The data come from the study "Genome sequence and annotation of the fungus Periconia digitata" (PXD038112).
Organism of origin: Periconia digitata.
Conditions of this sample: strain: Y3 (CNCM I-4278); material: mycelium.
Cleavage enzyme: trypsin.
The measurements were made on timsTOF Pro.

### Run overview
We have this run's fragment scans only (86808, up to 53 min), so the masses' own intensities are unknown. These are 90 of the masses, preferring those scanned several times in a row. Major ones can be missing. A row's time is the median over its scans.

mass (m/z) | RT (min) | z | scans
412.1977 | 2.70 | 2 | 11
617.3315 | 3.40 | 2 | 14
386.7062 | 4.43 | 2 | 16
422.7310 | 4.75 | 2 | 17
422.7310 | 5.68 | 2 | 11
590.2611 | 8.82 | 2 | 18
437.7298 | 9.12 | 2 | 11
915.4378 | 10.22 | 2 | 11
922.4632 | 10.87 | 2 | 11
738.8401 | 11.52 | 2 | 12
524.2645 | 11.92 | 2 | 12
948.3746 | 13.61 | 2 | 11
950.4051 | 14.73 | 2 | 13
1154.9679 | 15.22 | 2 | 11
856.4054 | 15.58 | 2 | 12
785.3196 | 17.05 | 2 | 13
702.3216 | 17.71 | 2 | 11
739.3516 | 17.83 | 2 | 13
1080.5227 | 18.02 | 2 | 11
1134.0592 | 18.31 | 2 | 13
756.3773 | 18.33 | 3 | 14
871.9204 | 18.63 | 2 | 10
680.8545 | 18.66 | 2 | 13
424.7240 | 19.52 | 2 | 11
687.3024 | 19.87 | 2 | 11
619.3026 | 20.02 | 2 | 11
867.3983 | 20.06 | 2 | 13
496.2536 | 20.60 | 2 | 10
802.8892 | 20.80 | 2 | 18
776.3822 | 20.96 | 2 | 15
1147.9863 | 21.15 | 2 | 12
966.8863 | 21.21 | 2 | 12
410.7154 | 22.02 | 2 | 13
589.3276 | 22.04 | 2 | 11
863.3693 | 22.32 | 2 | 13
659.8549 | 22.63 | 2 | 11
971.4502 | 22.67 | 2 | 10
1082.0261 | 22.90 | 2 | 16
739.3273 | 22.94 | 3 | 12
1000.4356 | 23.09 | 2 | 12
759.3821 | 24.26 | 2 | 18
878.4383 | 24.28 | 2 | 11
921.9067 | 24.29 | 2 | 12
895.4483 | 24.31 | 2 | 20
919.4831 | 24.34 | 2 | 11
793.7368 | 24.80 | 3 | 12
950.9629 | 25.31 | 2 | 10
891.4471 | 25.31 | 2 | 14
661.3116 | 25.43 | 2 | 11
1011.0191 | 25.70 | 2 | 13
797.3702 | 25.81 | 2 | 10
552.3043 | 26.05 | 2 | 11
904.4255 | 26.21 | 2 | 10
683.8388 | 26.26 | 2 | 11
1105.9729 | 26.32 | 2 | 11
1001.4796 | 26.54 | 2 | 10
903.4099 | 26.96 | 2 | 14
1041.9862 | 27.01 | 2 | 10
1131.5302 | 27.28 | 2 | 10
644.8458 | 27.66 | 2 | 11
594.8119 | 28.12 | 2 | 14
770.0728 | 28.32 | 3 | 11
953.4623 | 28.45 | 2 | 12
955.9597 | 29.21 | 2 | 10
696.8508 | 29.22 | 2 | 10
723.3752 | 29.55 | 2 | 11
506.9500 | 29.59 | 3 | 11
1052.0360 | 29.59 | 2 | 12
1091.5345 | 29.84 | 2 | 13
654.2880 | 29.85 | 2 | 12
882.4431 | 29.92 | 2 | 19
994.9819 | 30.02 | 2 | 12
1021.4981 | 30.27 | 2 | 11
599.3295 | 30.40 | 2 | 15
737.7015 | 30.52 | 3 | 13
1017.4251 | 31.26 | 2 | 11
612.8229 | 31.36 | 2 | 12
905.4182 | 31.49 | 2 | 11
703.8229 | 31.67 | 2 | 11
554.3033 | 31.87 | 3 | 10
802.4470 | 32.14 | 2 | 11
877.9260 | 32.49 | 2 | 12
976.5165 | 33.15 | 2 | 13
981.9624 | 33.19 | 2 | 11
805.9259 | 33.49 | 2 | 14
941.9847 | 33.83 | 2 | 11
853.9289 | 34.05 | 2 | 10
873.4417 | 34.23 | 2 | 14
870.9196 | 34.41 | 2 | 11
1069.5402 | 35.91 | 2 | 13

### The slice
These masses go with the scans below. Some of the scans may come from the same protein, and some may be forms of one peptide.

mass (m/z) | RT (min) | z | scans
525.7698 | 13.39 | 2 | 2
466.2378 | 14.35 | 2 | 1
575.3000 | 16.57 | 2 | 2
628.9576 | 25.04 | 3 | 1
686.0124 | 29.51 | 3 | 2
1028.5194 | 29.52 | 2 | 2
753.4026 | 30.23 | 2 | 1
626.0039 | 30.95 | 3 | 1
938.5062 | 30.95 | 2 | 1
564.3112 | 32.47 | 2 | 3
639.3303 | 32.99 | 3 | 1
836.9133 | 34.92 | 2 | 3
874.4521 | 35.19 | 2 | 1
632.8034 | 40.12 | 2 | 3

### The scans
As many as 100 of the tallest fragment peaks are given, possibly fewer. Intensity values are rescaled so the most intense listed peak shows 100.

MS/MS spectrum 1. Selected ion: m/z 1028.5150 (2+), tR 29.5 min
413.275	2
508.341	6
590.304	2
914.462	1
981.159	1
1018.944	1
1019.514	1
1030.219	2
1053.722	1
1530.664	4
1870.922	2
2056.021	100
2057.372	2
Match: SVLLLPMGSSTDGAHSINEK 60%
From: Peptidase M20 dimerisation domain-containing protein (PDIGIT_LOCUS6745, A0A9W4XUT8), if the peptide is right
Peak identities: 590.304 = y5, 1530.664 = y15, 413.275 = b4, 508.341 = b5-H2O, 1019.514 = precursor-H2O 2+

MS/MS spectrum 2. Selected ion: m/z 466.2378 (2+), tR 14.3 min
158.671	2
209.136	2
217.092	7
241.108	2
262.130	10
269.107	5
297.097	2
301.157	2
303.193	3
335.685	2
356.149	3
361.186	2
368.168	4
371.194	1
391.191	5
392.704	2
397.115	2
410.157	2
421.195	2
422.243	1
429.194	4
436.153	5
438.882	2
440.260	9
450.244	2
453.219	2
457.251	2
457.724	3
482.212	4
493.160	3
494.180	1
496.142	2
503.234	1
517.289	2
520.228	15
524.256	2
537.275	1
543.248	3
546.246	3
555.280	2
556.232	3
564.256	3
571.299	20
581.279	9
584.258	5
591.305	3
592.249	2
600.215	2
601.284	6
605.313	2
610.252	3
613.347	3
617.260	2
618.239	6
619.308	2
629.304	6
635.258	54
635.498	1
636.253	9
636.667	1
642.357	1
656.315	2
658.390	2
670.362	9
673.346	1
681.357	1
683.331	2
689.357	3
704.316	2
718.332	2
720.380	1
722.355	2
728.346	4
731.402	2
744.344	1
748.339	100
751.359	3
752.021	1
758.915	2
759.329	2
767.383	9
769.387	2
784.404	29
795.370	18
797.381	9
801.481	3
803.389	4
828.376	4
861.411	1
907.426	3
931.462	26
Match: FNVMHVGK 75%
From: Peptidase M20 dimerisation domain-containing protein (PDIGIT_LOCUS6745, A0A9W4XUT8), if the peptide is right
Peak identities: 440.260 = y4, 571.299 = y5, 670.362 = y6, 335.685 = y6 2+, 784.404 = y7, 392.704 = y7 2+, 361.186 = b3, 728.346 = b6, 422.243 = y4-H2O, 767.383 = y7-NH3, 457.724 = precursor-NH3 2+

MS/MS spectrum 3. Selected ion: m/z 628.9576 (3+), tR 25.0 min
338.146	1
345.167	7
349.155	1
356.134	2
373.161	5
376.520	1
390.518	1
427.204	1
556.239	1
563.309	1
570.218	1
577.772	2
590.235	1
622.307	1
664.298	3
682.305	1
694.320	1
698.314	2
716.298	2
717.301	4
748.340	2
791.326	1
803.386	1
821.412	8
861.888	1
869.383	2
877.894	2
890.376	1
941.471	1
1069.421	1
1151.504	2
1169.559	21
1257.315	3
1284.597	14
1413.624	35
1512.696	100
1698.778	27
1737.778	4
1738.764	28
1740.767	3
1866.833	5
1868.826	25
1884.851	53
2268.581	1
Match: WWVEDPNHPNYTGAAK 90%
From: Peptidase M20 dimerisation domain-containing protein (PDIGIT_LOCUS6745, A0A9W4XUT8)
Peak identities: 821.412 = y8, 1169.559 = y11, 1284.597 = y12, 1413.624 = y13, 1512.696 = y14, 1698.778 = y15, 373.161 = b2, 716.298 = b5, 1738.764 = b15, 803.386 = y8-H2O, 698.314 = y13-H2O 2+, 748.340 = y14-NH3 2+, 345.167 = a2, 1884.851 = precursor

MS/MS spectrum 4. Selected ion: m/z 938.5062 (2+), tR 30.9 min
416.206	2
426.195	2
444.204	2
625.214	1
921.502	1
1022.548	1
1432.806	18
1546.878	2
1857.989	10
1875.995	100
Match: EGGSIPVTLTFQEELKK 60%
From: Peptidase M20 dimerisation domain-containing protein (PDIGIT_LOCUS6745, A0A9W4XUT8), if the peptide is right
Peak identities: 921.502 = y7, 1022.548 = y8, 1432.806 = y12, 444.204 = b5, 426.195 = b5-H2O, 1875.995 = precursor

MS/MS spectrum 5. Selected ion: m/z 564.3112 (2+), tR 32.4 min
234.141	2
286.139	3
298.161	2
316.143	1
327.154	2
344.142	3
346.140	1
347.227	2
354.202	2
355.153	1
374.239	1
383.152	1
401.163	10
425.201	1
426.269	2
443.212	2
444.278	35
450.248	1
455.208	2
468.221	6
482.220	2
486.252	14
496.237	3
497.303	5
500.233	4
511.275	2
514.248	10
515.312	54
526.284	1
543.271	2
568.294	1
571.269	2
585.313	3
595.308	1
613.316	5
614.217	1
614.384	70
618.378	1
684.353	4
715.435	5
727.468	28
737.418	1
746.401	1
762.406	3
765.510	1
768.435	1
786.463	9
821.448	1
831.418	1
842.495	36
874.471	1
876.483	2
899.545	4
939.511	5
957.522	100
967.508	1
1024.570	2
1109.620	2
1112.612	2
Match: GIDDLVAPLSK 99%
From: Peptidase M20 dimerisation domain-containing protein (PDIGIT_LOCUS6745, A0A9W4XUT8)
Peak identities: 234.141 = y2, 347.227 = y3, 444.278 = y4, 515.312 = y5, 614.384 = y6, 727.468 = y7, 842.495 = y8, 957.522 = y9, 286.139 = b3, 401.163 = b4, 514.248 = b5, 613.316 = b6, 684.353 = b7, 426.269 = y4-H2O, 497.303 = y5-H2O, 939.511 = y9-H2O, 383.152 = b4-H2O, 496.237 = b5-H2O, 595.308 = b6-H2O, 876.483 = b9-H2O, 486.252 = a5, 344.142 = int(IDD), 443.212 = int(DDLV)

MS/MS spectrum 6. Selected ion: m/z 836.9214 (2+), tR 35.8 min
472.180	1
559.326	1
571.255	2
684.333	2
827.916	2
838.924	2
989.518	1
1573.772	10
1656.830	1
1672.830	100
Match: VPNMEIDDVTALVEK 60%
From: Peptidase M20 dimerisation domain-containing protein (PDIGIT_LOCUS6745, A0A9W4XUT8), if the peptide is right
Peak identities: 989.518 = y9, 1573.772 = y14, 571.255 = b5, 684.333 = b6, 827.916 = precursor-H2O 2+

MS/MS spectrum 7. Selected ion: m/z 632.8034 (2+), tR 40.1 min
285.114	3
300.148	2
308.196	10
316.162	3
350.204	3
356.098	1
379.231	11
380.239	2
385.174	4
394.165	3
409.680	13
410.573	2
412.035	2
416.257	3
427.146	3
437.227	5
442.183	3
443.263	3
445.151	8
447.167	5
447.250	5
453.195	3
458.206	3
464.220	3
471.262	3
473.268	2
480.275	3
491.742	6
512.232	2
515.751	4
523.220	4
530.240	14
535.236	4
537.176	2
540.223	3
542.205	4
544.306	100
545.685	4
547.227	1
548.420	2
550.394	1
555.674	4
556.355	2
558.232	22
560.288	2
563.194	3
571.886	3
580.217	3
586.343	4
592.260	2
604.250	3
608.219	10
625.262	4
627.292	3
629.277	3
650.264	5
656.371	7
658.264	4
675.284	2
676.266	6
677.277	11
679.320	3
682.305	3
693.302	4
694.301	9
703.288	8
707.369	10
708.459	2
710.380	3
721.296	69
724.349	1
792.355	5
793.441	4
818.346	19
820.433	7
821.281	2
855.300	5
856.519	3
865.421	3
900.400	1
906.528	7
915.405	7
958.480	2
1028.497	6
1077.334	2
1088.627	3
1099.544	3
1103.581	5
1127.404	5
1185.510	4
Match: EEDALYPPIAF 99%
From: Peptidase M20 dimerisation domain-containing protein (PDIGIT_LOCUS6745, A0A9W4XUT8)
Peak identities: 350.204 = y3, 447.250 = y4, 544.306 = y5, 707.369 = y6, 445.151 = b4, 558.232 = b5, 721.296 = b6, 818.346 = b7, 915.405 = b8, 1028.497 = b9, 427.146 = b4-H2O, 540.223 = b5-H2O, 703.288 = b6-H2O, 530.240 = a5, 693.302 = a6, 308.196 = int(PPI), 379.231 = int(PPIA)

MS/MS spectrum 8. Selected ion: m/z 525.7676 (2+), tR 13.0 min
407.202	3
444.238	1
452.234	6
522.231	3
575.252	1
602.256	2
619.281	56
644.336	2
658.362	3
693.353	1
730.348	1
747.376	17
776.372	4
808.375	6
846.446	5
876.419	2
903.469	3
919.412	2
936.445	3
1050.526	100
Match: FGVKPDMTR 99%
From: Peptidase M20 dimerisation domain-containing protein (PDIGIT_LOCUS6745, A0A9W4XUT8)
Peak identities: 407.202 = y3, 522.231 = y4, 619.281 = y5, 747.376 = y6, 846.446 = y7, 903.469 = y8, 452.234 = y8 2+, 644.336 = b6, 876.419 = b8, 602.256 = y5-NH3, 730.348 = y6-NH3, 1050.526 = precursor

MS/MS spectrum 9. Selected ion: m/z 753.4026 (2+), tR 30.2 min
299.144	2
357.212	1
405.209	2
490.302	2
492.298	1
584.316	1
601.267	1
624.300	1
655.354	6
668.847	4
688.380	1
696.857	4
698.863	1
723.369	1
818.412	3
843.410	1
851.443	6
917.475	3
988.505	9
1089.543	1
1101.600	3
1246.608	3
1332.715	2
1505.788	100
Match: LGAYLHYVAEELK 99%
From: Peptidase M20 dimerisation domain-containing protein (PDIGIT_LOCUS6745, A0A9W4XUT8)
Peak identities: 688.380 = y6, 851.443 = y7, 988.505 = y8, 1101.600 = y9, 696.857 = y12 2+, 405.209 = b4, 655.354 = b6, 818.412 = b7, 917.475 = b8, 1246.608 = b11, 1505.788 = precursor

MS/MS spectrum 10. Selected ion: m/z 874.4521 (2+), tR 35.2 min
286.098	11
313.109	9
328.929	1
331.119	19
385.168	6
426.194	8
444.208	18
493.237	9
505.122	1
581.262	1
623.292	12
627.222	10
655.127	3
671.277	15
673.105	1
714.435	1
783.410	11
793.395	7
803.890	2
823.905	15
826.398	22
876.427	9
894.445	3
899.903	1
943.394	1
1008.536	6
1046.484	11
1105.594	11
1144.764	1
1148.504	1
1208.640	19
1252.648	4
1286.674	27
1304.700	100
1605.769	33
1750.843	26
Match: EGGSIPVTLTFQEELK 90%
From: Peptidase M20 dimerisation domain-containing protein (PDIGIT_LOCUS6745, A0A9W4XUT8)
Peak identities: 793.395 = y6, 894.445 = y7, 1304.700 = y11, 331.119 = b4, 444.208 = b5, 876.427 = y7-H2O, 1286.674 = y11-H2O, 313.109 = b4-H2O, 426.194 = b5-H2O

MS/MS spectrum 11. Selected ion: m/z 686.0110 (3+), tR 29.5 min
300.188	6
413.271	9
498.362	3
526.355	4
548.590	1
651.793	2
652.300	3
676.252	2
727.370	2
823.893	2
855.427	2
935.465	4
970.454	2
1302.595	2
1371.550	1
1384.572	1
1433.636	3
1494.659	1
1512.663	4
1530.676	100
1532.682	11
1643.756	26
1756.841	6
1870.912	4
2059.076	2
Match: SVLLLPMGSSTDGAHSINEK 90%
From: Peptidase M20 dimerisation domain-containing protein (PDIGIT_LOCUS6745, A0A9W4XUT8)
Peak identities: 727.370 = y6, 855.427 = y8, 970.454 = y9, 1302.595 = y13, 651.793 = y13 2+, 1433.636 = y14, 1530.676 = y15, 1643.756 = y16, 1756.841 = y17, 935.465 = y18 2+, 300.188 = b3, 413.271 = b4, 526.355 = b5, 1512.663 = y15-H2O, 498.362 = a5

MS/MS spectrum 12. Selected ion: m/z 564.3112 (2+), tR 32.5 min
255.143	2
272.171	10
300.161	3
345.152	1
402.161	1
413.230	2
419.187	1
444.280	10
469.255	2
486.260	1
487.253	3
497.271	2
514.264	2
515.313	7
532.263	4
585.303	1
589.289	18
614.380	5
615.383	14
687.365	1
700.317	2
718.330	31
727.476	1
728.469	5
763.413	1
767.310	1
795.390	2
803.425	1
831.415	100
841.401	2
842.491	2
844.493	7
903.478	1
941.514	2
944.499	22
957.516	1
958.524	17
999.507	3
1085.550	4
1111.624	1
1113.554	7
Same precursor as scan 5 and at about the same time. Shared peaks include that scan's y4, y5, y6, y7, y8 and y9.
Match: GIDDLVAPLSK 90%
From: Peptidase M20 dimerisation domain-containing protein (PDIGIT_LOCUS6745, A0A9W4XUT8)
Peak identities: 444.280 = y4, 515.313 = y5, 614.380 = y6, 727.476 = y7, 842.491 = y8, 957.516 = y9, 413.230 = y8-NH3 2+

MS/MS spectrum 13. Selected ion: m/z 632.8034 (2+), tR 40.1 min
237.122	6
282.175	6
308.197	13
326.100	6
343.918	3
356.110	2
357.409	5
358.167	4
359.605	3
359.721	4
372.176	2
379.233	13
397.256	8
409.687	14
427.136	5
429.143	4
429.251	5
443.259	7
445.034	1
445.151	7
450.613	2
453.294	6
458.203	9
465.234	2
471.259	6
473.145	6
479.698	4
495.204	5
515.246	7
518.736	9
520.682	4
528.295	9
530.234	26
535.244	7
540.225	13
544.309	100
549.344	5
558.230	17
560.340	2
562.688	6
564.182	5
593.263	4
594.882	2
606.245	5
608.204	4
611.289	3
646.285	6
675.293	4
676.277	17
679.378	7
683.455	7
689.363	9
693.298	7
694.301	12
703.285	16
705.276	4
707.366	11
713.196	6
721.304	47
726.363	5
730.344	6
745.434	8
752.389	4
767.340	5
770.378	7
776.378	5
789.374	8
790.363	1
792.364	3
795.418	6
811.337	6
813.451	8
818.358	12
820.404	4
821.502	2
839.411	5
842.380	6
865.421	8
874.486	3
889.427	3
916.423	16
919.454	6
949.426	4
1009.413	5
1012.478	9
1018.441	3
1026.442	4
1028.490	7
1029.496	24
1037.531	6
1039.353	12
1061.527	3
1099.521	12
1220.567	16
The same precursor as scan 7 and at about the same time. The peaks in common include that scan's b4, b5, b6, b7, b9, y5 and y6.
Match: EEDALYPPIAF 99%
From: Peptidase M20 dimerisation domain-containing protein (PDIGIT_LOCUS6745, A0A9W4XUT8)
Peak identities: 237.122 = y2, 544.309 = y5, 707.366 = y6, 445.151 = b4, 558.230 = b5, 721.304 = b6, 818.358 = b7, 1028.490 = b9, 1099.521 = b10, 356.110 = b3-H2O, 427.136 = b4-H2O, 540.225 = b5-H2O, 703.285 = b6-H2O, 308.197 = int(PPI), 379.233 = int(PPIA), 471.259 = int(LYPP)

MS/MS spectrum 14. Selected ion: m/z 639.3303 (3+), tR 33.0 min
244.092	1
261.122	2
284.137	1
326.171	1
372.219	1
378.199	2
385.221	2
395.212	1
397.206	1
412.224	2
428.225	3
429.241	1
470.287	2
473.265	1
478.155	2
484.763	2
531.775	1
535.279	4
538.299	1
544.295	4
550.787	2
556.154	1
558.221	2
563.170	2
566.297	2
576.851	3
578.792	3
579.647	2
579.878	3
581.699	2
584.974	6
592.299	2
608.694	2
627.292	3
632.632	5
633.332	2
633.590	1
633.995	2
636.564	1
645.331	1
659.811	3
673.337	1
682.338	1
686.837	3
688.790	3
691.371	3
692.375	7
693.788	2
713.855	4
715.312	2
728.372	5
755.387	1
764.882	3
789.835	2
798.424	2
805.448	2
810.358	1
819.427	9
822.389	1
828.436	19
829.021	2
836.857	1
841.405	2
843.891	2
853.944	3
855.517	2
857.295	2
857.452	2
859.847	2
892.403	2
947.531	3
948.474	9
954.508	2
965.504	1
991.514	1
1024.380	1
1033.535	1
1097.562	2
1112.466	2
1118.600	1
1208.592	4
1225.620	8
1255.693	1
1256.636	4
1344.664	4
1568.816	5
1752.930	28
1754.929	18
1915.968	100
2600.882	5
Match: YPSLSLHGIEGAFATPGAK 99%
From: Peptidase M20 dimerisation domain-containing protein (PDIGIT_LOCUS6745, A0A9W4XUT8)
Peak identities: 372.219 = y4, 473.265 = y5, 691.371 = y7, 819.427 = y9, 948.474 = y10, 1118.600 = y12, 728.372 = y15 2+, 1568.816 = y16, 828.436 = y17 2+, 1752.930 = y18, 584.974 = y18 3+, 261.122 = b2, 798.424 = b7, 428.225 = b8 2+, 484.763 = b9 2+, 1097.562 = b10, 1225.620 = b12, 686.837 = b13 2+, 550.787 = y12-H2O 2+, 633.332 = precursor-H2O 3+

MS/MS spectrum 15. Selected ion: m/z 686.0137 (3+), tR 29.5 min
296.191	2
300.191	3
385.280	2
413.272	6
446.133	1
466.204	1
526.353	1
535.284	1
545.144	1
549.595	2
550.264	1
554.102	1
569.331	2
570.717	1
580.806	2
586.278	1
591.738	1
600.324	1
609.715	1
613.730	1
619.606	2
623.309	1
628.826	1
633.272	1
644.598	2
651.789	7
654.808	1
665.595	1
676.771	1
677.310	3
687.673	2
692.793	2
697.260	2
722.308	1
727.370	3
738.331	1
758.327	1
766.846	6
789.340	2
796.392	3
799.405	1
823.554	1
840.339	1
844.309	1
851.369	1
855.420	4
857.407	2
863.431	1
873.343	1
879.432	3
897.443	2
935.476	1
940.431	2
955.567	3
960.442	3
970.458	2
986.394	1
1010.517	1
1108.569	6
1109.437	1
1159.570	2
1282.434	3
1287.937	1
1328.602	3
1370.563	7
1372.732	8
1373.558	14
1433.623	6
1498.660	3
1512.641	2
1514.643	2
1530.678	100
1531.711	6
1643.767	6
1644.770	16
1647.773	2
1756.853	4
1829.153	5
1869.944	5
Same precursor as scan 11 and at about the same time. The peaks in common include scan 11's y8, y9, y13 2+, y14, y15, y16, y17 and y18 2+.
Match: SVLLLPMGSSTDGAHSINEK 90%
From: Peptidase M20 dimerisation domain-containing protein (PDIGIT_LOCUS6745, A0A9W4XUT8)
Peak identities: 727.370 = y6, 855.420 = y8, 970.458 = y9, 651.789 = y13 2+, 1433.623 = y14, 1530.678 = y15, 1643.767 = y16, 1756.853 = y17, 1869.944 = y18, 935.476 = y18 2+, 300.191 = b3, 413.272 = b4, 526.353 = b5, 385.280 = a4

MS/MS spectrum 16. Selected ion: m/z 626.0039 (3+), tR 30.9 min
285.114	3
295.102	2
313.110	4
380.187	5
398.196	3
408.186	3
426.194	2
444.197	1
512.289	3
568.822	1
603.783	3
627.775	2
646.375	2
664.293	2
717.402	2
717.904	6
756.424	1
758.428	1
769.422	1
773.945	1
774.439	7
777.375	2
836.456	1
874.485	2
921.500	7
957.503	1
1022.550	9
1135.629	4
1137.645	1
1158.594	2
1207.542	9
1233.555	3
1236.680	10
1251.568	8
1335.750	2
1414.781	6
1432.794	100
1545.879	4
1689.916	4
Relative to scan 10, the neutral mass is about 128.10 Da heavier. Shifted by that mass: scan 10's y6 to 921.500 (y7 here), y7 to 1022.550 (y8 here), y11 to 1432.794 (y12 here).
Match: EGGSIPVTLTFQEELKK 99%
From: Peptidase M20 dimerisation domain-containing protein (PDIGIT_LOCUS6745, A0A9W4XUT8)
Peak identities: 646.375 = y5, 774.439 = y6, 921.500 = y7, 1022.550 = y8, 1135.629 = y9, 1236.680 = y10, 1335.750 = y11, 1432.794 = y12, 1545.879 = y13, 1689.916 = y15, 756.424 = y6-H2O, 1414.781 = y12-H2O, 313.110 = b4-H2O, 426.194 = b5-H2O, 836.456 = b9-H2O

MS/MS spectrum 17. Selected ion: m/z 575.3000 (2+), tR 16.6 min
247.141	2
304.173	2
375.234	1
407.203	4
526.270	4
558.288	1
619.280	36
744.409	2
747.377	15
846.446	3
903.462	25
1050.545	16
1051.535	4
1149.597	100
Compared with scan 8, this peptide measures about 99.06 Da heavier. Recurring here: scan 8's y3, y5, y6, y7 and y8.
Match: VFGVKPDMTR 99%
From: Peptidase M20 dimerisation domain-containing protein (PDIGIT_LOCUS6745, A0A9W4XUT8)
Peak identities: 407.203 = y3, 619.280 = y5, 747.377 = y6, 846.446 = y7, 903.462 = y8, 1050.545 = y9, 247.141 = b2, 1149.597 = precursor

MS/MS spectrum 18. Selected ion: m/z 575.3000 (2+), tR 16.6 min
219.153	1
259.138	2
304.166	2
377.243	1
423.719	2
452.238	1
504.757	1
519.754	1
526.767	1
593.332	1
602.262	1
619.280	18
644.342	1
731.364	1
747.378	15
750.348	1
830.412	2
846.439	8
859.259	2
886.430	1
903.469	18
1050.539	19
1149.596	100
Same precursor as scan 17 and at about the same time. Recurring here: that scan's y5, y6, y7, y8 and y9.
Match: VFGVKPDMTR 99%
From: Peptidase M20 dimerisation domain-containing protein (PDIGIT_LOCUS6745, A0A9W4XUT8)
Peak identities: 619.280 = y5, 747.378 = y6, 846.439 = y7, 903.469 = y8, 452.238 = y8 2+, 1050.539 = y9, 304.166 = b3, 259.138 = y2-NH3, 602.262 = y5-NH3, 886.430 = y8-NH3

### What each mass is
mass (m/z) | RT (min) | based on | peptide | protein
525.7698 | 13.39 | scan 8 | FGVKPDMTR | Peptidase M20 dimerisation domain-containing protein (A0A9W4XUT8)
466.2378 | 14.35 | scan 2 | FNVMHVGK (uncertain) | Peptidase M20 dimerisation domain-containing protein (A0A9W4XUT8), if the peptide is right
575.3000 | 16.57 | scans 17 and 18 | VFGVKPDMTR | Peptidase M20 dimerisation domain-containing protein (A0A9W4XUT8)
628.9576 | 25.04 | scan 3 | WWVEDPNHPNYTGAAK | Peptidase M20 dimerisation domain-containing protein (A0A9W4XUT8)
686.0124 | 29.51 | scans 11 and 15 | SVLLLPMGSSTDGAHSINEK | Peptidase M20 dimerisation domain-containing protein (A0A9W4XUT8)
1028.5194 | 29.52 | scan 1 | SVLLLPMGSSTDGAHSINEK (uncertain) | Peptidase M20 dimerisation domain-containing protein (A0A9W4XUT8), if the peptide is right
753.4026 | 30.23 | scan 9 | LGAYLHYVAEELK | Peptidase M20 dimerisation domain-containing protein (A0A9W4XUT8)
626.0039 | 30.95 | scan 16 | EGGSIPVTLTFQEELKK | Peptidase M20 dimerisation domain-containing protein (A0A9W4XUT8)
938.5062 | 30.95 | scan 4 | EGGSIPVTLTFQEELKK (uncertain) | Peptidase M20 dimerisation domain-containing protein (A0A9W4XUT8), if the peptide is right
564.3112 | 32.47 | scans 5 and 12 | GIDDLVAPLSK | Peptidase M20 dimerisation domain-containing protein (A0A9W4XUT8)
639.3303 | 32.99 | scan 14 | YPSLSLHGIEGAFATPGAK | Peptidase M20 dimerisation domain-containing protein (A0A9W4XUT8)
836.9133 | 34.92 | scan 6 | VPNMEIDDVTALVEK (uncertain) | Peptidase M20 dimerisation domain-containing protein (A0A9W4XUT8), if the peptide is right
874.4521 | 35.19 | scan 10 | EGGSIPVTLTFQEELK | Peptidase M20 dimerisation domain-containing protein (A0A9W4XUT8)
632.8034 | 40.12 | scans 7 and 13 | EEDALYPPIAF | Peptidase M20 dimerisation domain-containing protein (A0A9W4XUT8)

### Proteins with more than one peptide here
- Scans 3, 5, 7, 8, 9, 10, 11, 12, 13, 14, 15, 16, 17 and 18: 10 peptides of Peptidase M20 dimerisation domain-containing protein (PDIGIT_LOCUS6745, A0A9W4XUT8). These scans cover residues 359-380, 409-427, 482-497, 502-548 and 561-573 of its 573 residues. Scans 1, 2, 4 and 6 may belong here too.